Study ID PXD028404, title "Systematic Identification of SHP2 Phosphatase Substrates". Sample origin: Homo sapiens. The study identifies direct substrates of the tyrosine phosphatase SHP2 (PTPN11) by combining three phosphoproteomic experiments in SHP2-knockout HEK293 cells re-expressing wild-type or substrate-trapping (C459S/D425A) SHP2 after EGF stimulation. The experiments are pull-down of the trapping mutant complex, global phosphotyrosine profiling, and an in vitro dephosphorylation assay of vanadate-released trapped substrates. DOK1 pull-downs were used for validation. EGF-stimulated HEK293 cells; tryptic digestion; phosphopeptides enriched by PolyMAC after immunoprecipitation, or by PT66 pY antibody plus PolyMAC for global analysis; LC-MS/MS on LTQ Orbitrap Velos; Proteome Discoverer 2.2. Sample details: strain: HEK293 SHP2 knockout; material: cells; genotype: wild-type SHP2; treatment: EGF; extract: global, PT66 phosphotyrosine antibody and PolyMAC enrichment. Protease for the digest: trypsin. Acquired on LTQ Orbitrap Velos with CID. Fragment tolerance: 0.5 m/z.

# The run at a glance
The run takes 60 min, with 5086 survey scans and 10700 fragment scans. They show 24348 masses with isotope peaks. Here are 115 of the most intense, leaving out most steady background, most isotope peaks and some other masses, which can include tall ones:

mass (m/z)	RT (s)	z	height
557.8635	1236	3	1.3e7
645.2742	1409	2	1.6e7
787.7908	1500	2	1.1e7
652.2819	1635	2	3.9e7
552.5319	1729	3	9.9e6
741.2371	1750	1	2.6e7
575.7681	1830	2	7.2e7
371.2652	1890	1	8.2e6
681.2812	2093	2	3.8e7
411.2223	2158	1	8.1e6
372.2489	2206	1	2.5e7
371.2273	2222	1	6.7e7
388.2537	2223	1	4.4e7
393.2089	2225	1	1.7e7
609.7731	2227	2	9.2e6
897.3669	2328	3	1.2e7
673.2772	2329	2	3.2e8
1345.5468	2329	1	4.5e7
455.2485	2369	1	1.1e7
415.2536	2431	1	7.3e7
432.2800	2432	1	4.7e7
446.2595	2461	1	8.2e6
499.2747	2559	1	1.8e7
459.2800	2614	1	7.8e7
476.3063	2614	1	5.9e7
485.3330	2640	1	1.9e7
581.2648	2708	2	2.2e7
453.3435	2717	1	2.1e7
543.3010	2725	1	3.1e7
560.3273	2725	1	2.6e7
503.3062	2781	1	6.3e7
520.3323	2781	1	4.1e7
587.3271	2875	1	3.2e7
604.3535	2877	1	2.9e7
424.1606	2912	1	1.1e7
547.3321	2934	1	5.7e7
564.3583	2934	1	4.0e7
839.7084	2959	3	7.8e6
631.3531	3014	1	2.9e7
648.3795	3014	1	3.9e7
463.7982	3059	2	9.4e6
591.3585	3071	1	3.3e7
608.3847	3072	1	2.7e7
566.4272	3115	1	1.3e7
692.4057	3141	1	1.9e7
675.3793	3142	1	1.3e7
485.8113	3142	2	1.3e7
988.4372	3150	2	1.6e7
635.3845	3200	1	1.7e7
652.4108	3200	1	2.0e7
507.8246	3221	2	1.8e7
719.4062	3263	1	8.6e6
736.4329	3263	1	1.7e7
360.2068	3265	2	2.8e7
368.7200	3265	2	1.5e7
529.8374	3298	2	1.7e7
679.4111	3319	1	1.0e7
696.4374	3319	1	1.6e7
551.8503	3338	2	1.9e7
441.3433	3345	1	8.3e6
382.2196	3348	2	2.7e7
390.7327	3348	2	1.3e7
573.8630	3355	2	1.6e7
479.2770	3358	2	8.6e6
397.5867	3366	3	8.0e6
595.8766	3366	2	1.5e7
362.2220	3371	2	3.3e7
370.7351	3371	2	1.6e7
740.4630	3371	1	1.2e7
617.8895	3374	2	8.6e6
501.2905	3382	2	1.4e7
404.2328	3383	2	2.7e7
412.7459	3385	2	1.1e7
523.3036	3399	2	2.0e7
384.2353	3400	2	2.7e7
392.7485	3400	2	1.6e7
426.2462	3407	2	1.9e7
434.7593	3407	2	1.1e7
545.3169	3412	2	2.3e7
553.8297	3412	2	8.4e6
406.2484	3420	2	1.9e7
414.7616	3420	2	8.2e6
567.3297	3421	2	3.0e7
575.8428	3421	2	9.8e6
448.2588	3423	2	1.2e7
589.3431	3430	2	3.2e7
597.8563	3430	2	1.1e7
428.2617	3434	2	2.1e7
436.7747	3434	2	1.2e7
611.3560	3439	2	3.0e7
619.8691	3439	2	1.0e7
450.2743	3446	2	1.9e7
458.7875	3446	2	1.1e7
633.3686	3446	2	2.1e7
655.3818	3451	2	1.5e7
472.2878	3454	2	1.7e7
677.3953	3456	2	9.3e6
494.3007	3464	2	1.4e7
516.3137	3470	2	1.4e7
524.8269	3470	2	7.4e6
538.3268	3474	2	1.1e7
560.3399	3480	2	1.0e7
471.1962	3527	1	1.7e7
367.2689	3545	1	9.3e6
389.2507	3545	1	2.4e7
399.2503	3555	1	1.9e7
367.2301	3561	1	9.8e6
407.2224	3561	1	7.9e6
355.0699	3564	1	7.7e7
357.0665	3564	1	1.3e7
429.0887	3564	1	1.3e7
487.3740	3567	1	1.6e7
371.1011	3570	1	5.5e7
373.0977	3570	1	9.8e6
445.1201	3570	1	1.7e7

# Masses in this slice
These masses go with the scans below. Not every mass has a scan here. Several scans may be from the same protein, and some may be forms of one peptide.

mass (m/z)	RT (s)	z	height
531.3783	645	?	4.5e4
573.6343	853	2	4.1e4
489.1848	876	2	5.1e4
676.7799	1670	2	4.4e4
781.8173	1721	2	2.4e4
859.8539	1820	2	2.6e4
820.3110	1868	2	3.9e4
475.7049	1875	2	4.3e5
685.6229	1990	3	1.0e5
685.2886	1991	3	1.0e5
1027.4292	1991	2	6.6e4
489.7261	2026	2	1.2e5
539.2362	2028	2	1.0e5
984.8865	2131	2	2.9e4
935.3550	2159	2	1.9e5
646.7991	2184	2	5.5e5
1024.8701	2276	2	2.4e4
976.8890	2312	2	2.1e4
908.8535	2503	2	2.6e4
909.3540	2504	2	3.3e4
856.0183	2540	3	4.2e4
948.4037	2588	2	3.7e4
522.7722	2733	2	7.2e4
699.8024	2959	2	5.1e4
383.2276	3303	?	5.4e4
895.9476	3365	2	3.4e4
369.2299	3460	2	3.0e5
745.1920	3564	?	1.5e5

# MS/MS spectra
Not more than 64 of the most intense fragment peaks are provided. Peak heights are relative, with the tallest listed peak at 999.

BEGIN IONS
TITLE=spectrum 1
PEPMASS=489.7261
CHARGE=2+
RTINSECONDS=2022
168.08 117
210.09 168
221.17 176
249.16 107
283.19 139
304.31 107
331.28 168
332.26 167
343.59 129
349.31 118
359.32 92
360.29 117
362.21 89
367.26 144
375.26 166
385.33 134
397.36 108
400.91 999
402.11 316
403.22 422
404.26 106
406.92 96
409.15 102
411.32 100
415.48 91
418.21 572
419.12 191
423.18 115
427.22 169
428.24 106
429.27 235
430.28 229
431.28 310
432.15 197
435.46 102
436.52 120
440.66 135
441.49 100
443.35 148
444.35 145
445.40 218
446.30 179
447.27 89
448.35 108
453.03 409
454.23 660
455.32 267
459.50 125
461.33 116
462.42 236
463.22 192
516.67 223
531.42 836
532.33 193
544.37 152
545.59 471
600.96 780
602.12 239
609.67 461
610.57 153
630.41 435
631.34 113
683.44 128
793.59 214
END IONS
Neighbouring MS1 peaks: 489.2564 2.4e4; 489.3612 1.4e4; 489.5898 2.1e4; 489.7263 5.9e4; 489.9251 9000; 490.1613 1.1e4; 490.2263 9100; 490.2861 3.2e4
Match: QGYVIY[+79.9663]R
Estimated confidence: 95%
From: Large ribosomal subunit protein eL15 (RPL15, P61313)
Peaks accounted for: 168.08 = b2-18, 331.28 = b3-18, 349.31 = b3, 418.21 = y2, 419.12 = y2+i, 448.35 = b4, 531.42 = y3, 532.33 = y3+i, 544.37 = b5-17, 630.41 = y4, 631.34 = y4+i, 793.59 = y5

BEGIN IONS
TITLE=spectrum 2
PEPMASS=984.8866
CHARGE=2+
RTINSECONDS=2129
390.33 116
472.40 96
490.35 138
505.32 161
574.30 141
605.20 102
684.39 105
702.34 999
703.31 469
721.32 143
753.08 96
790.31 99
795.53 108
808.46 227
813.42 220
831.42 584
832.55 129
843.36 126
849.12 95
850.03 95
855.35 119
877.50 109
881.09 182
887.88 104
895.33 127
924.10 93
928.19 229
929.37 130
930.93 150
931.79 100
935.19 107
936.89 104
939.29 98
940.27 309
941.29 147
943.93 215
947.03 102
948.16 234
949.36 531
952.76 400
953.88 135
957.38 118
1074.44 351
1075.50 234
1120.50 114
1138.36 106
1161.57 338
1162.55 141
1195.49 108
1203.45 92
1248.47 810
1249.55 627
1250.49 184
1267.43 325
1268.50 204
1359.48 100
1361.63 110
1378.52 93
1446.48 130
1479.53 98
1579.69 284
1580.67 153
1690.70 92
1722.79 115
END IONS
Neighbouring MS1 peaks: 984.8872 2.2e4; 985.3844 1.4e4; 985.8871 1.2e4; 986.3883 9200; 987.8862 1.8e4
Match: M[+15.9949]LEDSESSY[+79.9663]EPDELTK
Estimated confidence: 99%
From: Neogenin (NEO1, Q92859)
Peaks accounted for: 390.33 = b3, 472.40 = y4-18, 490.35 = y4, 505.32 = b4, 574.30 = b5-18, 605.20 = y5, 684.39 = y6-18, 702.34 = y6, 703.31 = y6+i, 721.32 = b6, 790.31 = b7-18, 808.46 = b7, 813.42 = y7-18, 831.42 = y7, 832.55 = y7+i, 895.33 = b8, 1074.44 = y8, 1075.50 = y8+i, 1138.36 = b9, 1161.57 = y9, 1162.55 = y9+i, 1248.47 = y10, 1249.55 = y10+i, 1267.43 = b10, 1268.50 = b10+i, 1479.53 = b12, 1579.69 = y13, 1580.67 = y13+i, 1690.70 = y14-18

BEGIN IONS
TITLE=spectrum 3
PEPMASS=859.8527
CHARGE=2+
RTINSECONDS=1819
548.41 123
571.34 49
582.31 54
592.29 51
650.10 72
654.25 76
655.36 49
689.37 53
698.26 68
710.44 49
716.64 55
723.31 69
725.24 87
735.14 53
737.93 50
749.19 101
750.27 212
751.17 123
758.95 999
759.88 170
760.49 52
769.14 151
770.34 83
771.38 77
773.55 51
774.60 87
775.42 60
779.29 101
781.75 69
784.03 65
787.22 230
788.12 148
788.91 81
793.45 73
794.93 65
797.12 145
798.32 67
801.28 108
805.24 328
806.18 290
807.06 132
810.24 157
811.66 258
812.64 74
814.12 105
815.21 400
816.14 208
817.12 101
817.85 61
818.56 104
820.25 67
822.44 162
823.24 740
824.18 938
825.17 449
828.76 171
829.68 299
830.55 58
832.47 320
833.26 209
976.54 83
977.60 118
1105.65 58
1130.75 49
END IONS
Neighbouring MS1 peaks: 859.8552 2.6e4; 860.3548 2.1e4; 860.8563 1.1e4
Match: DSPY[+79.9663]AEINNSTSANR
Estimated confidence: 70%
Competing matches: DS[+79.9663]PYAEINNSTSANR [15%]
From: Multiple epidermal growth factor-like domains protein 10 (MEGF10, Q96KG7)
Fragments explained for the leading candidate: 548.41 = y5, 710.44 = y12^2, 725.24 = b6-18, 749.19 = y7, 758.95 = y13^2, 976.54 = y9, 1105.65 = y10

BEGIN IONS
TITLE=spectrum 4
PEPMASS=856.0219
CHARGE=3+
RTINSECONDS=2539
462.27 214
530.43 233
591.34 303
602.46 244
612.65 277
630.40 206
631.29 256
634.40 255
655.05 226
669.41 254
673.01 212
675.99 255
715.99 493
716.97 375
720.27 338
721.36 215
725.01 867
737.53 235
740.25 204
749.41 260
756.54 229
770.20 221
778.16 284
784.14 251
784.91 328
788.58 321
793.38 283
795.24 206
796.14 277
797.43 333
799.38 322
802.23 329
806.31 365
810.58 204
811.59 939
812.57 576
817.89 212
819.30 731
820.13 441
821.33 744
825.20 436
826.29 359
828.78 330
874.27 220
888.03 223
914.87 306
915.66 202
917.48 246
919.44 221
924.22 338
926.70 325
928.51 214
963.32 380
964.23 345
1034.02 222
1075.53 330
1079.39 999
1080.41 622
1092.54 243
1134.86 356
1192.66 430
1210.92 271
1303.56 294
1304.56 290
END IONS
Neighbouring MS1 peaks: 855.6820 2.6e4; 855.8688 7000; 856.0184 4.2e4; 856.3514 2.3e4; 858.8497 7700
Match: ALLSSSGLNEY[+79.9663]EEENEEEDAEK at M+1
Estimated confidence: 45%
Competing matches: ALLSSS[+79.9663]GLNEYEEENEEEDAEK at M+1 [15%]; ALLS[+79.9663]SSGLNEYEEENEEEDAEK at M+1 [15%]; ALLSS[+79.9663]SGLNEYEEENEEEDAEK at M+1 [10%]
From: Sodium-dependent glucose transporter 1 (MFSD4B, Q5TF39)
Fragments explained for the leading candidate: 462.27 = y4, 591.34 = y5, 673.01 = b12^2, 675.99 = y11^2, 720.27 = y6, 737.53 = b13^2, 797.43 = y12^2, 802.23 = b14^2, 963.32 = y8, 1092.54 = y9, 1134.86 = y19^2

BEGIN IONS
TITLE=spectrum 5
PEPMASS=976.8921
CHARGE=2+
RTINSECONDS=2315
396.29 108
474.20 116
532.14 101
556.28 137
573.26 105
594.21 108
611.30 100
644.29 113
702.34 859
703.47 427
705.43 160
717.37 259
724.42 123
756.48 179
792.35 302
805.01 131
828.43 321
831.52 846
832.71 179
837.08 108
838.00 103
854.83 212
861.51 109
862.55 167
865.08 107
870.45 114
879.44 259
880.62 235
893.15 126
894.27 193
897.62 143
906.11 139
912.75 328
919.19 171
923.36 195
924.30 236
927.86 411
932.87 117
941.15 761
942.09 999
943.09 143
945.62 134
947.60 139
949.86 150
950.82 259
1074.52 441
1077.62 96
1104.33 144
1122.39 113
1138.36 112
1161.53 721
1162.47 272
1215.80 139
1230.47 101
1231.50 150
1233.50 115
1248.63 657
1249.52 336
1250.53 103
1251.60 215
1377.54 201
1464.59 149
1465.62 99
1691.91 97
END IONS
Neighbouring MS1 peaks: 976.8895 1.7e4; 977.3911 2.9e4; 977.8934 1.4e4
Compared with scan 2, the neutral mass is about 15.99 Da lighter. Recurring here: that scan's y6, y7, y8, y9 and y10. Moved by the same mass: that scan's b6 to 705.43, b7 to 792.35, b8 to 879.44, b9 to 1122.39, b10 to 1251.60.
Match: MLEDSESSY[+79.9663]EPDELTK
Estimated confidence: 99%
From: Neogenin (NEO1, Q92859)
Peaks accounted for: 702.34 = y6, 703.47 = y6+i, 705.43 = b6, 792.35 = b7, 831.52 = y7, 832.71 = y7+i, 854.83 = y14^2, 879.44 = b8, 1074.52 = y8, 1104.33 = b9-18, 1122.39 = b9, 1161.53 = y9, 1162.47 = y9+i, 1231.50 = y10-17, 1233.50 = b10-18, 1248.63 = y10, 1249.52 = y10+i, 1251.60 = b10, 1377.54 = y11, 1464.59 = y12, 1465.62 = y12+i

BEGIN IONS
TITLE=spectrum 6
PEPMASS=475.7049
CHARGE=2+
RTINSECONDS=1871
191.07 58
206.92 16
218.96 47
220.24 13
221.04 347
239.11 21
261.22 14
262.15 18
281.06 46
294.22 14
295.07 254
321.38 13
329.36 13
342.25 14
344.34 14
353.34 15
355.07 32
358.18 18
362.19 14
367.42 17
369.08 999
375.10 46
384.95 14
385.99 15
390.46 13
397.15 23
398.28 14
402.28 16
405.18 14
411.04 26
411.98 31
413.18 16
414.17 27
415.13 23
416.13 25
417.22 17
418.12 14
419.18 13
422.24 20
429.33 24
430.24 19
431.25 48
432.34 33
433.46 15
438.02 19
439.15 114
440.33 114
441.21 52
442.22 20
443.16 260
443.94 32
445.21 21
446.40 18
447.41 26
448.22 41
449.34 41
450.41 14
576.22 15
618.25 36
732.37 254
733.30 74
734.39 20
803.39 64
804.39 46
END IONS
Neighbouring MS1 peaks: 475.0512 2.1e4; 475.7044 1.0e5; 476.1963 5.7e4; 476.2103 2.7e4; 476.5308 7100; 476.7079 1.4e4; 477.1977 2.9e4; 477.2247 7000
Match: FANY[+79.9663]IDK
Estimated confidence: 90%
From: Vimentin (VIM, P08670)
Peaks accounted for: 191.07 = a2, 375.10 = y3, 618.25 = y4, 732.37 = y5, 733.30 = y5+i, 803.39 = y6

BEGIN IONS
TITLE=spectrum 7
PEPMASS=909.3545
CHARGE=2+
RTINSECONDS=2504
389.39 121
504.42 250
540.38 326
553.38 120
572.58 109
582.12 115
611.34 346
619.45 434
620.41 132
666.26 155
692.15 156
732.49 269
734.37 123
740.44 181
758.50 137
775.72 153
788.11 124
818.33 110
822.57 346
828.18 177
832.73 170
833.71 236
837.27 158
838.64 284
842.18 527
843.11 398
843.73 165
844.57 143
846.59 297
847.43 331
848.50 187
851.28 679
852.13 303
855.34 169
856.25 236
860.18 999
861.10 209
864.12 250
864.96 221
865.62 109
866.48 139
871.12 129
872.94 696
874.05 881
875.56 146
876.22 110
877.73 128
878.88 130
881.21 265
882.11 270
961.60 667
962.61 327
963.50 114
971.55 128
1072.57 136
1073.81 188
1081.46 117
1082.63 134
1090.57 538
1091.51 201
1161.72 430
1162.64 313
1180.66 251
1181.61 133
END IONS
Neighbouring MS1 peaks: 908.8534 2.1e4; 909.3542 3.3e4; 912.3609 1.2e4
Match: ET[+79.9663]ESEAEDNLDDLEK at M+1
Estimated confidence: 50%
Competing matches: ETES[+79.9663]EAEDNLDDLEK at M+1 [45%]
From: Serine/arginine repetitive matrix protein 1 (SRRM1, Q8IYB3)
Fragments explained for the leading candidate: 389.39 = y3, 504.42 = y4, 619.45 = y5, 620.41 = y5+i, 732.49 = y6, 758.50 = b7-98, 846.59 = y7, 860.18 = prec-98^2, 961.60 = y8, 962.61 = y8+i, 971.55 = b8, 1072.57 = y9-18, 1090.57 = y9, 1091.51 = y9+i, 1161.72 = y10, 1162.64 = y10+i

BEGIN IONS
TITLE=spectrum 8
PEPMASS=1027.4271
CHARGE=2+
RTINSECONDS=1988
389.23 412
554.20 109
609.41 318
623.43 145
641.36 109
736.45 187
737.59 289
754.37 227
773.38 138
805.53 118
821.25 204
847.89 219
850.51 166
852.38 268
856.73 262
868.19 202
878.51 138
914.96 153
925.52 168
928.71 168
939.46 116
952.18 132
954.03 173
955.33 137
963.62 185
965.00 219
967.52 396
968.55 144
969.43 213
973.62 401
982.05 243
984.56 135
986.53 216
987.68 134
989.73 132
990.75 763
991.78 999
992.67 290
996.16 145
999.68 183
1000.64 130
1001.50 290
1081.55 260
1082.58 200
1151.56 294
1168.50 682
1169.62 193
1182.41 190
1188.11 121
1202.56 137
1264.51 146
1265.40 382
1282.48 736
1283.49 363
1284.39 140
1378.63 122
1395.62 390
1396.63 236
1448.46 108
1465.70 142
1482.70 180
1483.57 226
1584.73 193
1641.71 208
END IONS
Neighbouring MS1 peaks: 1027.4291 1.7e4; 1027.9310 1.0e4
Match: IGGDAGTSLNSNDY[+79.9663]GYGGQK
Estimated confidence: 95%
From: Far upstream element-binding protein 1 (FUBP1, Q96AE4)
Peaks accounted for: 389.23 = y4, 609.41 = y6, 641.36 = b8-18, 754.37 = b9-18, 852.38 = y7, 967.52 = y8, 968.55 = y8+i, 973.62 = b11, 1081.55 = y9, 1082.58 = y9+i, 1168.50 = y10, 1169.62 = y10+i, 1202.56 = b13, 1264.51 = y11-18, 1282.48 = y11, 1283.49 = y11+i, 1378.63 = y12-17, 1395.62 = y12, 1396.63 = y12+i, 1482.70 = y13

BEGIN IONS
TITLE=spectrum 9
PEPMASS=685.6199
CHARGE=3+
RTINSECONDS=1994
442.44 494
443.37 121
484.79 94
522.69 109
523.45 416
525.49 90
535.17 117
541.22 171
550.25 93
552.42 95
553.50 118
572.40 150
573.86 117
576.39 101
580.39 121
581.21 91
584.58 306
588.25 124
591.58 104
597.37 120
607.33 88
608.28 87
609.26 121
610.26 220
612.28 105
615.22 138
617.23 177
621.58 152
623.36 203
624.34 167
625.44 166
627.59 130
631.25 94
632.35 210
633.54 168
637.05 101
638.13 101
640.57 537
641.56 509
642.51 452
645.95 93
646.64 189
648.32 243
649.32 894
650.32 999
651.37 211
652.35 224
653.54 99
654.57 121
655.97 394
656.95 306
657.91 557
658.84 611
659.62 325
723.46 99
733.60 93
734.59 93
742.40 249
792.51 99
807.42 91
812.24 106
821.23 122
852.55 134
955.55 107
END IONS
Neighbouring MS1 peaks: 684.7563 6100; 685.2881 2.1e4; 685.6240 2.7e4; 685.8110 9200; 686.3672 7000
Match: IGGDAGTSLNSNDY[+79.9663]GYGGQK at M+1
Estimated confidence: 55%
Competing matches: IGGDAGTSLNSNDYGY[+79.9663]GGQK at M+1 [5%]
From: Far upstream element-binding protein 1 (FUBP1, Q96AE4), if the peptide is right
Fragments explained for the leading candidate: 552.42 = y5, 572.40 = b7, 584.58 = y10^2, 609.26 = y6, 723.46 = b14^2, 792.51 = y14^2

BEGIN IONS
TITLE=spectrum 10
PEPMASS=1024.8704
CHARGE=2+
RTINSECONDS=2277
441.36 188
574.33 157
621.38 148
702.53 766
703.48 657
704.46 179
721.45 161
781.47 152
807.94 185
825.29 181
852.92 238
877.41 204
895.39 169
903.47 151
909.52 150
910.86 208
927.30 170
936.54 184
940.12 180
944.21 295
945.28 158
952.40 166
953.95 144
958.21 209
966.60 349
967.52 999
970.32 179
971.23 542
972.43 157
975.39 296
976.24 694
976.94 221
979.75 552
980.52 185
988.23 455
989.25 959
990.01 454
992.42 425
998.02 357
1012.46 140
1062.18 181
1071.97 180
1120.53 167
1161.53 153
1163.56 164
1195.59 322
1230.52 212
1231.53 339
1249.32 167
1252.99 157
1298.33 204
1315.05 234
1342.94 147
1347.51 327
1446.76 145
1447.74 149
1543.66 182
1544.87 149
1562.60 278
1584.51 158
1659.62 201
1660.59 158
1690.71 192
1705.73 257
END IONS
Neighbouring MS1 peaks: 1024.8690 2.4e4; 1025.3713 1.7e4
Compared with scan 2, this peptide measures about 79.97 Da heavier. The peaks in common include scan 2's b6, y6 and y9. Moved by the same mass: that scan's b8 to 975.39, b10 to 1347.51, y13 to 1659.62.
Match: M[+15.9949]LEDSES[+79.9663]SY[+79.9663]EPDELTK
Estimated confidence: 65%
Competing matches: M[+15.9949]LEDSESS[+79.9663]Y[+79.9663]EPDELTK [20%]; M[+15.9949]LEDSES[+79.9663]S[+79.9663]YEPDELTK [5%]
From: Neogenin (NEO1, Q92859)
Fragments explained for the leading candidate: 574.33 = b5-18, 702.53 = y6, 721.45 = b6, 781.47 = y13-98^2, 877.41 = b8-98, 975.39 = b8, 976.24 = prec-98^2, 1120.53 = b9-98, 1161.53 = y9, 1230.52 = y10-98, 1249.32 = b10-98, 1347.51 = b10, 1446.76 = y12-98, 1447.74 = y12-98+i, 1659.62 = y13, 1660.59 = y13+i, 1690.71 = y14-98

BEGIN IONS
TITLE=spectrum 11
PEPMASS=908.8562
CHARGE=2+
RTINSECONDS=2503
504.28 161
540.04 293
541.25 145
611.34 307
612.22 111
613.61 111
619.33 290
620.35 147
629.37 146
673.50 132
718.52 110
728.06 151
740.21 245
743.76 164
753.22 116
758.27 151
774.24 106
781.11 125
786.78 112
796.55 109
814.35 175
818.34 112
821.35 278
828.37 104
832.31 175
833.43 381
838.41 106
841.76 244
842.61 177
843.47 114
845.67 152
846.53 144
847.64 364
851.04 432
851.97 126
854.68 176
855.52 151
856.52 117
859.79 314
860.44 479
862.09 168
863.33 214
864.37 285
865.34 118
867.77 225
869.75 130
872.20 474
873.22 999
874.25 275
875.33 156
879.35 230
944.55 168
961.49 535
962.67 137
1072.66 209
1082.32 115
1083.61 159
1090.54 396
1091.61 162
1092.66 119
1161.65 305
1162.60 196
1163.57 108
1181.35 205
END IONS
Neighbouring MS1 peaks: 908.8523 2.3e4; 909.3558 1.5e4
Match: ETES[+79.9663]EAEDNLDDLEK
Estimated confidence: 45%
Competing matches: ET[+79.9663]ESEAEDNLDDLEK [45%]
From: Serine/arginine repetitive matrix protein 1 (SRRM1, Q8IYB3)
Fragments explained for the leading candidate: 504.28 = y4, 619.33 = y5, 620.35 = y5+i, 629.37 = b6-98, 758.27 = b7-98, 859.79 = prec-98^2, 873.22 = b8-98, 874.25 = b8-98+i, 961.49 = y8, 962.67 = y8+i, 1090.54 = y9, 1091.61 = y9+i, 1161.65 = y10, 1162.60 = y10+i, 1181.35 = b10-17

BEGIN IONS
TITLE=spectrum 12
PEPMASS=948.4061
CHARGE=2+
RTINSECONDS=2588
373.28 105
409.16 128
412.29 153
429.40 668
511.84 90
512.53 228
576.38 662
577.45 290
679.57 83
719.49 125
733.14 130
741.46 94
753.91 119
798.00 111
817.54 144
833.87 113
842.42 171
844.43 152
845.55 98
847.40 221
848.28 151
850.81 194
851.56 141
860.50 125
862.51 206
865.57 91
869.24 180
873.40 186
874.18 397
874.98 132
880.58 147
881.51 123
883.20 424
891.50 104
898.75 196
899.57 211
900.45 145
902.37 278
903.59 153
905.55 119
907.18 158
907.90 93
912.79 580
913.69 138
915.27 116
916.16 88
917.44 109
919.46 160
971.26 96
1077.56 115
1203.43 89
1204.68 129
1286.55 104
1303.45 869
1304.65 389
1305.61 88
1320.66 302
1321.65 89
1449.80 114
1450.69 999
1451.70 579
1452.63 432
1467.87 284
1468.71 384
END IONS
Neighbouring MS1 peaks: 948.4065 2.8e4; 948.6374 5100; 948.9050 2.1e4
Match: QEGQVGHY[+79.9663]ELVM[+15.9949]PQAN
Estimated confidence: 60%
From: NF-kappa-B-repressing factor (NKRF, O15226), if the peptide is right
Peaks accounted for: 412.29 = y4-17, 429.40 = y4, 576.38 = y5, 577.45 = y5+i, 719.49 = b7-17, 899.57 = y8-18, 900.45 = y8-18+i, 917.44 = y8, 1204.68 = b10-17, 1320.66 = b11, 1321.65 = b11+i, 1449.80 = b12-18, 1450.69 = b12-17, 1451.70 = b12-17+i, 1467.87 = b12

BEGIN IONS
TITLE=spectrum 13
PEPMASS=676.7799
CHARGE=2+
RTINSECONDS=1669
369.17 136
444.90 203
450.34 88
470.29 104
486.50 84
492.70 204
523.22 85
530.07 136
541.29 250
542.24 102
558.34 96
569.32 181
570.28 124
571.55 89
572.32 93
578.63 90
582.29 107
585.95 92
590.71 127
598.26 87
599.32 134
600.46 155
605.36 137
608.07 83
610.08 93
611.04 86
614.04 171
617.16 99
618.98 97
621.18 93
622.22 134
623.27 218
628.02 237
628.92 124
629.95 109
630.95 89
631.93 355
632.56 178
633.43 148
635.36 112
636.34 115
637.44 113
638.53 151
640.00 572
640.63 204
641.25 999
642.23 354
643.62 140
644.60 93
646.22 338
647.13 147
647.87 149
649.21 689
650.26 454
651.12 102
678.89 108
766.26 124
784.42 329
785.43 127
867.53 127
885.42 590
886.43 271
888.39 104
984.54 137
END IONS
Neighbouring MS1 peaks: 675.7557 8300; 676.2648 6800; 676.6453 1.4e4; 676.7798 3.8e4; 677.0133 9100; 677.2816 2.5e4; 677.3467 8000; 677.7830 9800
Match: [-17.0265]-QAGEVTY[+79.9663]ADAHK
Estimated confidence: 95%
From: Serine/arginine-rich splicing factor 4 (SRSF4, Q08170) (or a close relative)
Peaks accounted for: 369.17 = b4, 450.34 = b5-18, 470.29 = y4, 541.29 = y5, 542.24 = y5+i, 569.32 = b6, 784.42 = y6, 785.43 = y6+i, 885.42 = y7, 886.43 = y7+i, 984.54 = y8

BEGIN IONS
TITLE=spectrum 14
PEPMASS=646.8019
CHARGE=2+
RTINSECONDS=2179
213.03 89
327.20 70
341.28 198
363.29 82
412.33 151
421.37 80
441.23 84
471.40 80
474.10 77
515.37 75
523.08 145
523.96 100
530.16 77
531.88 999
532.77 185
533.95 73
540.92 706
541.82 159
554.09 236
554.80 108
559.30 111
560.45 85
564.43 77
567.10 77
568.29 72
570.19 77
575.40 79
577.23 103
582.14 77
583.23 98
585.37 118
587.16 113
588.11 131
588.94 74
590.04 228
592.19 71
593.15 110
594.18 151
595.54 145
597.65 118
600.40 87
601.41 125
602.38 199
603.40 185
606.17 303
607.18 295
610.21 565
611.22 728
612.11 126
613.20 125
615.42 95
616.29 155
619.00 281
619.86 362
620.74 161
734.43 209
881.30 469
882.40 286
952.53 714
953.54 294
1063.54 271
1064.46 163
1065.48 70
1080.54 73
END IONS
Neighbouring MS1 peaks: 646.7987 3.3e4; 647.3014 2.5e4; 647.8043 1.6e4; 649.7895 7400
Match: LVQAFQY[+79.9663]TDK
Estimated confidence: 99%
From: Peroxiredoxin-4 (PRDX4, Q13162)
Peaks accounted for: 213.03 = b2, 341.28 = b3, 363.29 = y3, 412.33 = b4, 441.23 = y6^2, 531.88 = y8-18^2, 540.92 = y8^2, 559.30 = b5, 606.17 = y4, 734.43 = y5, 881.30 = y6, 882.40 = y6+i, 952.53 = y7, 953.54 = y7+i, 1063.54 = y8-17, 1064.46 = y8-17+i, 1080.54 = y8

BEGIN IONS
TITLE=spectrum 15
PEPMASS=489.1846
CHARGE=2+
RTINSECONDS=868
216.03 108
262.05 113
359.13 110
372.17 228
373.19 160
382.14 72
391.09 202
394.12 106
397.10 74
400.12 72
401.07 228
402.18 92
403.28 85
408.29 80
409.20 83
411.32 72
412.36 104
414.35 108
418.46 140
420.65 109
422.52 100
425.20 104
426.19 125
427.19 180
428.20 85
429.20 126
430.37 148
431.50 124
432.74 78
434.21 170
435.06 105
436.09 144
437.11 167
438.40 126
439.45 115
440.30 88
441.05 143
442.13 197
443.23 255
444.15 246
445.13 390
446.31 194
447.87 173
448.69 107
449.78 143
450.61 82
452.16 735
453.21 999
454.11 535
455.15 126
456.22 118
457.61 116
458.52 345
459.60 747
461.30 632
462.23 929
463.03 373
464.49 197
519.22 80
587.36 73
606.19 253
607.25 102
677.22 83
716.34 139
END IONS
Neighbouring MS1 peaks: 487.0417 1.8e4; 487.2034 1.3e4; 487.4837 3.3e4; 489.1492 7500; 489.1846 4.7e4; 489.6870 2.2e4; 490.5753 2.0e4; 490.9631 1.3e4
Match: ATQASQEY[+79.9663]
Estimated confidence: 90%
From: Histone H2AX (H2AX, P16104)
Peaks accounted for: 262.05 = y1, 372.17 = b4, 391.09 = y2, 519.22 = y3, 587.36 = b6, 606.19 = y4, 607.25 = y4+i, 677.22 = y5, 716.34 = b7

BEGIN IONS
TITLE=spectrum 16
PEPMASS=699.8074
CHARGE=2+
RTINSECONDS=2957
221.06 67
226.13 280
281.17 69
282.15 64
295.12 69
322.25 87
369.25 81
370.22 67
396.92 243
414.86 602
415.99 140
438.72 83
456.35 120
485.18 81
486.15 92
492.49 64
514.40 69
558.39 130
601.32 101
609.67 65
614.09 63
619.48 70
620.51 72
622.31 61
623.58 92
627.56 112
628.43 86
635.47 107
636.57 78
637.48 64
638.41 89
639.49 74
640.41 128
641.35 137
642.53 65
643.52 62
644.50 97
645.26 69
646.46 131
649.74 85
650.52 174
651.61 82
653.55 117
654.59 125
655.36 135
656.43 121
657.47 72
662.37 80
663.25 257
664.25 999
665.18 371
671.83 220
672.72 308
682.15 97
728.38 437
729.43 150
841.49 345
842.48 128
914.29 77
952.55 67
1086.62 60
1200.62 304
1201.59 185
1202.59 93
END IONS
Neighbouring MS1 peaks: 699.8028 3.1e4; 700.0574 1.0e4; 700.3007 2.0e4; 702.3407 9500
Match: VVDDEIY[+79.9663]YFR
Estimated confidence: 98%
From: Protein polybromo-1 (PBRM1, Q86U86)
Peaks accounted for: 322.25 = y2, 485.18 = y3, 486.15 = y6^2, 558.39 = b5, 650.52 = y9^2, 653.55 = b6-18, 728.38 = y4, 729.43 = y4+i, 841.49 = y5, 842.48 = y5+i, 914.29 = b7, 952.55 = y6-18, 1200.62 = y8, 1201.59 = y8+i

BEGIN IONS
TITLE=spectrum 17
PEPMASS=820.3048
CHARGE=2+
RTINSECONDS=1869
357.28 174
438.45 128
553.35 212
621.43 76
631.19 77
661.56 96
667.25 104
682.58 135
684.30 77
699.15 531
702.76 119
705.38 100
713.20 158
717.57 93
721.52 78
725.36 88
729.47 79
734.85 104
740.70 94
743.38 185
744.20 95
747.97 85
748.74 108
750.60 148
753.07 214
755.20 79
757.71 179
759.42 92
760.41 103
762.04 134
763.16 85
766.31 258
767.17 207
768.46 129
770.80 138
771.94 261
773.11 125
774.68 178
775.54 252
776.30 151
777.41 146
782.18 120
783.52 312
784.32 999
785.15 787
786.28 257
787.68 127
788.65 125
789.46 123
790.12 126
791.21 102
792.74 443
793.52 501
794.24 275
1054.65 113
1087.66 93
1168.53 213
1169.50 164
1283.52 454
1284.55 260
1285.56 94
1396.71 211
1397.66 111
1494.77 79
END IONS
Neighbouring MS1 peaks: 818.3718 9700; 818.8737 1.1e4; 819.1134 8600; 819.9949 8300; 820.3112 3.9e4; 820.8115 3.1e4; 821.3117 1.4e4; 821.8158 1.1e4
Match: NEIDNY[+79.9663]EEDYQK
Estimated confidence: 90%
From: Spectrin beta chain, non-erythrocytic 1 (SPTBN1, Q01082)
Peaks accounted for: 357.28 = b3, 438.45 = y3, 553.35 = y4, 699.15 = y10^2, 1168.53 = y8, 1169.50 = y8+i, 1283.52 = y9, 1284.55 = y9+i, 1396.71 = y10, 1397.66 = y10+i

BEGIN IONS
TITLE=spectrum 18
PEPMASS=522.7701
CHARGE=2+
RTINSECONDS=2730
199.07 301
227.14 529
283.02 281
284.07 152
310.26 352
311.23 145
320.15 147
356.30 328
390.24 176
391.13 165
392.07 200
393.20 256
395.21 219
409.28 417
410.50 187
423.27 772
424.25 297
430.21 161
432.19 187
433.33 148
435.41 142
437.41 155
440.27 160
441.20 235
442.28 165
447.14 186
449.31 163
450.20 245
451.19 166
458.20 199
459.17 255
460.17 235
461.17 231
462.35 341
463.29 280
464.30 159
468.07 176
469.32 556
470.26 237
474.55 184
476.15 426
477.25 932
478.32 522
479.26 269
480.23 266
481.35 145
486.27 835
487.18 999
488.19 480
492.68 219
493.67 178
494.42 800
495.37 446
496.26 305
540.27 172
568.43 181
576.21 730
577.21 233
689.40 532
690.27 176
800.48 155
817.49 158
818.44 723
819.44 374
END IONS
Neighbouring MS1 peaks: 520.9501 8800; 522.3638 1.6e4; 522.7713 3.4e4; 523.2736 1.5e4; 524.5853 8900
Match: LLEIVSY[+79.9663]K
Estimated confidence: 55%
Competing matches: LLEIVS[+79.9663]YK [45%]
From: Ubiquitin carboxyl-terminal hydrolase 7 (USP7, Q93009)
Fragments explained for the leading candidate: 227.14 = b2, 356.30 = b3, 390.24 = y2, 469.32 = b4, 470.26 = b4+i, 477.25 = y3, 568.43 = b5, 576.21 = y4, 577.21 = y4+i, 689.40 = y5, 690.27 = y5+i, 818.44 = y6, 819.44 = y6+i

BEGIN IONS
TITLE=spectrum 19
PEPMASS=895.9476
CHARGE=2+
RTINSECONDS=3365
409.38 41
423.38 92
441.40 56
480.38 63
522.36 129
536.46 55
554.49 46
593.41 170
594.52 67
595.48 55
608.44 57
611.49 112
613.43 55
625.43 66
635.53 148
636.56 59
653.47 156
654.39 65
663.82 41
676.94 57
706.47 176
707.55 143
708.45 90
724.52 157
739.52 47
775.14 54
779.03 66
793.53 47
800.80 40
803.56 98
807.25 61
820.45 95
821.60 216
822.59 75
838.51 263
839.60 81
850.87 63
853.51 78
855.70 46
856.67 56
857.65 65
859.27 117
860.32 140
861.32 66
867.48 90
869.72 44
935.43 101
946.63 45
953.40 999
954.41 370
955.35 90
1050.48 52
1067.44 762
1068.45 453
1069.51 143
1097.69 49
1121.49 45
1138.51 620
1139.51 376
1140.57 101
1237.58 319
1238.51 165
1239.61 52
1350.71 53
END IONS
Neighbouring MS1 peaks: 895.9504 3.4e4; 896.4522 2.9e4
Match: ILLTLVANPY[+79.9663]SYTDK
Estimated confidence: 60%
Competing matches: ILLTLVANPYS[+79.9663]YTDK [20%]; ILLTLVANPYSY[+79.9663]TDK [10%]; ILLTLVANPYSYT[+79.9663]DK [10%]
From: Nucleolar pre-ribosomal-associated protein 1 (URB1, O60287)
Fragments explained for the leading candidate: 423.38 = b4-18, 441.40 = b4, 536.46 = b5-18, 554.49 = b5, 613.43 = y5, 625.43 = a6, 635.53 = b6-18, 636.56 = b6-18+i, 653.47 = b6, 654.39 = b6+i, 706.47 = b7-18, 724.52 = b7, 821.60 = b8-17, 822.59 = b8-17+i, 838.51 = b8, 935.43 = y7-18 or b9, 953.40 = y7, 954.41 = y7+i, 1050.48 = y8-17, 1067.44 = y8, 1068.45 = y8+i, 1121.49 = y9-17, 1138.51 = y9, 1139.51 = y9+i, 1237.58 = y10, 1238.51 = y10+i, 1350.71 = y11

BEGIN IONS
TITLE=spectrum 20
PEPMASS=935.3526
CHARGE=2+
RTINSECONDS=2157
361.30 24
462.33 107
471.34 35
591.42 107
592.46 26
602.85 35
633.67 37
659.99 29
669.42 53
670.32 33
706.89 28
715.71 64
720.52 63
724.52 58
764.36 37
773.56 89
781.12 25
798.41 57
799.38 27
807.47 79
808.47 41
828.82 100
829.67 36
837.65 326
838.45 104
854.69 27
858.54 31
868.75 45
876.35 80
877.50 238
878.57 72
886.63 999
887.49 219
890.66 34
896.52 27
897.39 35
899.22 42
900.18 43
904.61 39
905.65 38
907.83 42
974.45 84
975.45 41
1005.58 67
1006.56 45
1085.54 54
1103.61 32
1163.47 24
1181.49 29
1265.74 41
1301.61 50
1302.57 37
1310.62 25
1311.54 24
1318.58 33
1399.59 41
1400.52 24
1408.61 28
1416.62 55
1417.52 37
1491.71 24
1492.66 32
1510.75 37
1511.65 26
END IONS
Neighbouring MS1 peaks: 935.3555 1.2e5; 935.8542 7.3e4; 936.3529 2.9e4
Match: LLEDS[+79.9663]EES[+79.9663]SEETVSR
Estimated confidence: 70%
Competing matches: LLEDS[+79.9663]EESS[+79.9663]EETVSR [30%]
From: Pre-mRNA-splicing factor ATP-dependent RNA helicase DHX16 (DHX16, O60231)
Fragments explained for the leading candidate: 361.30 = y3, 462.33 = y4, 471.34 = b4, 591.42 = y5, 592.46 = y5+i, 669.42 = b6-98, 720.52 = y6, 773.56 = y13-98^2, 798.41 = b7-98, 799.38 = b7-98+i, 807.47 = y7, 808.47 = y7+i, 876.35 = y8-98, 886.63 = prec-98^2, 896.52 = b7, 974.45 = y8, 975.45 = y8+i, 1005.58 = y9-98, 1006.56 = y9-98+i, 1085.54 = y9-18, 1103.61 = y9, 1181.49 = b10-98, 1301.61 = y11-98, 1302.57 = y11-98+i, 1310.62 = b11-98, 1311.54 = b11-98+i, 1399.59 = y11, 1400.52 = y11+i, 1408.61 = b11, 1416.62 = y12-98, 1417.52 = y12-98+i, 1510.75 = b13-98, 1511.65 = b13-98+i

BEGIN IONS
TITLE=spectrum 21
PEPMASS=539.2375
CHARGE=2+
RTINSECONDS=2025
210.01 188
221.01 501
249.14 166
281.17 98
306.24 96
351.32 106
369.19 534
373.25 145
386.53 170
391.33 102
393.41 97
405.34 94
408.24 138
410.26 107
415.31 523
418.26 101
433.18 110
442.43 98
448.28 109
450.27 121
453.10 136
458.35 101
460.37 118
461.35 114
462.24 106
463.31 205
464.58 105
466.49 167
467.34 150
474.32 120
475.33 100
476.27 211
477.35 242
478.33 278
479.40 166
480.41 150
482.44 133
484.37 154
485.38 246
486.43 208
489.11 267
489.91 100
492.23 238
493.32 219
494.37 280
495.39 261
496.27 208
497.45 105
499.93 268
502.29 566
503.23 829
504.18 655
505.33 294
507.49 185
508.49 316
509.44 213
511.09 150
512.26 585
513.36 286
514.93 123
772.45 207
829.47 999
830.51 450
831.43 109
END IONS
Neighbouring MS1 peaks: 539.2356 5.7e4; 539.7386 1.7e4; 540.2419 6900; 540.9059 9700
Match: TFGPVY[+79.9663]EGK
Estimated confidence: 90%
From: ATP-dependent RNA helicase DDX50 (DDX50, Q9BQ39)
Peaks accounted for: 221.01 = a2, 249.14 = b2, 306.24 = b3, 415.31 = y7^2, 502.29 = b5, 772.45 = y6, 829.47 = y7, 830.51 = y7+i

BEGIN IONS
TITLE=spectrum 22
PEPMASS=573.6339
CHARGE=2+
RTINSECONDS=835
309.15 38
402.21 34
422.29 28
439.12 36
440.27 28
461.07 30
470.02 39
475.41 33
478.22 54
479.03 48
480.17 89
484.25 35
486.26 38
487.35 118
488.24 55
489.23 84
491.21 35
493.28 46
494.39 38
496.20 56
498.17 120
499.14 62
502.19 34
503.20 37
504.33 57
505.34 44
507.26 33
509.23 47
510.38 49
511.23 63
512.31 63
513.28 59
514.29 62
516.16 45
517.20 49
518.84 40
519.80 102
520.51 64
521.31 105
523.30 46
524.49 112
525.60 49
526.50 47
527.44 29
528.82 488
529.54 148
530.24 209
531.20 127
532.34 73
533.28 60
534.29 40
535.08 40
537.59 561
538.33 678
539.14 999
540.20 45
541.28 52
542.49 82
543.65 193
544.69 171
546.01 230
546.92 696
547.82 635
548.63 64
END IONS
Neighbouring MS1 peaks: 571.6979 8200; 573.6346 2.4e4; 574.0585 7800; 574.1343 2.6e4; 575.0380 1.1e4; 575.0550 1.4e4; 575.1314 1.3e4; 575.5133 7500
Match: unknown

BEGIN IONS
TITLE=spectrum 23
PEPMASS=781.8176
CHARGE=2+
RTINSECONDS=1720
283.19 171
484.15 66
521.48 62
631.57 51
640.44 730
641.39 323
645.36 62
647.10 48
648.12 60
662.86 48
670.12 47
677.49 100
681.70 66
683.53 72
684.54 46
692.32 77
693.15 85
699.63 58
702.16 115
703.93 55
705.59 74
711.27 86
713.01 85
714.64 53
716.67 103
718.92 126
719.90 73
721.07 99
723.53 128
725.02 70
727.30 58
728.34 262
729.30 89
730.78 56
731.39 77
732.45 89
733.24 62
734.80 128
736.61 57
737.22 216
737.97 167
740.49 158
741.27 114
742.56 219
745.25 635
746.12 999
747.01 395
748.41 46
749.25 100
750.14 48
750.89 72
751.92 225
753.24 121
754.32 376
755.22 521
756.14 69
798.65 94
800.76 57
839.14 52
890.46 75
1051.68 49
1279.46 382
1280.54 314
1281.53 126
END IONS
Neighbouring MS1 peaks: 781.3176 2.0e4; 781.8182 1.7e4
Match: unknown

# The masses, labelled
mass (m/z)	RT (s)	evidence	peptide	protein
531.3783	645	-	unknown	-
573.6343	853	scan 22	unknown	-
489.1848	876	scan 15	ATQASQEY[+79.9663]	H2AX
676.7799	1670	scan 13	[-17.0265]-QAGEVTY[+79.9663]ADAHK	SRSF4 (or a close relative)
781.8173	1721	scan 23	unknown	-
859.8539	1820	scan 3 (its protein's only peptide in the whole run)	DSPY[+79.9663]AEINNSTSANR (site uncertain)	MEGF10 (rests on one peptide)
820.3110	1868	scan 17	NEIDNY[+79.9663]EEDYQK	SPTBN1
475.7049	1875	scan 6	FANY[+79.9663]IDK	VIM
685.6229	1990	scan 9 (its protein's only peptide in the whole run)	IGGDAGTSLNSNDY[+79.9663]GYGGQK at M+1 (uncertain)	FUBP1, if the peptide is right (rests on one peptide)
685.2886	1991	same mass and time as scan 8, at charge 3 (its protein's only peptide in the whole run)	IGGDAGTSLNSNDY[+79.9663]GYGGQK	FUBP1 (rests on one peptide)
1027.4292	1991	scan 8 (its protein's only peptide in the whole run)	IGGDAGTSLNSNDY[+79.9663]GYGGQK	FUBP1 (rests on one peptide)
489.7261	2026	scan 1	QGYVIY[+79.9663]R	RPL15
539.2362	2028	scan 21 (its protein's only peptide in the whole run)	TFGPVY[+79.9663]EGK	DDX50 (rests on one peptide)
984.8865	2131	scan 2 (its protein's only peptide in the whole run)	M[+15.9949]LEDSESSY[+79.9663]EPDELTK	NEO1 (rests on one peptide)
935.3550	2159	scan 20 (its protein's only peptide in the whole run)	LLEDS[+79.9663]EES[+79.9663]SEETVSR (site uncertain)	DHX16 (rests on one peptide)
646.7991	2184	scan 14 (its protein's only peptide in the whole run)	LVQAFQY[+79.9663]TDK	PRDX4 (rests on one peptide)
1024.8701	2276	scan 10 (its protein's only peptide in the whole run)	M[+15.9949]LEDSES[+79.9663]SY[+79.9663]EPDELTK (site uncertain)	NEO1 (rests on one peptide)
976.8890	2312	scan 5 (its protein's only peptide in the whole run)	MLEDSESSY[+79.9663]EPDELTK	NEO1 (rests on one peptide)
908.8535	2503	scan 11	ETES[+79.9663]EAEDNLDDLEK (site uncertain)	SRRM1
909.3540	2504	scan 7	ET[+79.9663]ESEAEDNLDDLEK at M+1 (site uncertain)	SRRM1
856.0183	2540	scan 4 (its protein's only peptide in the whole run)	ALLSSSGLNEY[+79.9663]EEENEEEDAEK at M+1 (site uncertain)	MFSD4B (rests on one peptide)
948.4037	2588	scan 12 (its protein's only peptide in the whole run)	QEGQVGHY[+79.9663]ELVM[+15.9949]PQAN (uncertain)	NKRF, if the peptide is right (rests on one peptide)
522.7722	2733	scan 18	LLEIVSY[+79.9663]K (site uncertain)	USP7
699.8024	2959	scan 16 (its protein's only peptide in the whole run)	VVDDEIY[+79.9663]YFR	PBRM1 (rests on one peptide)
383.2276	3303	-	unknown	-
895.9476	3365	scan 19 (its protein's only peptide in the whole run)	ILLTLVANPY[+79.9663]SYTDK (site uncertain)	URB1 (rests on one peptide)
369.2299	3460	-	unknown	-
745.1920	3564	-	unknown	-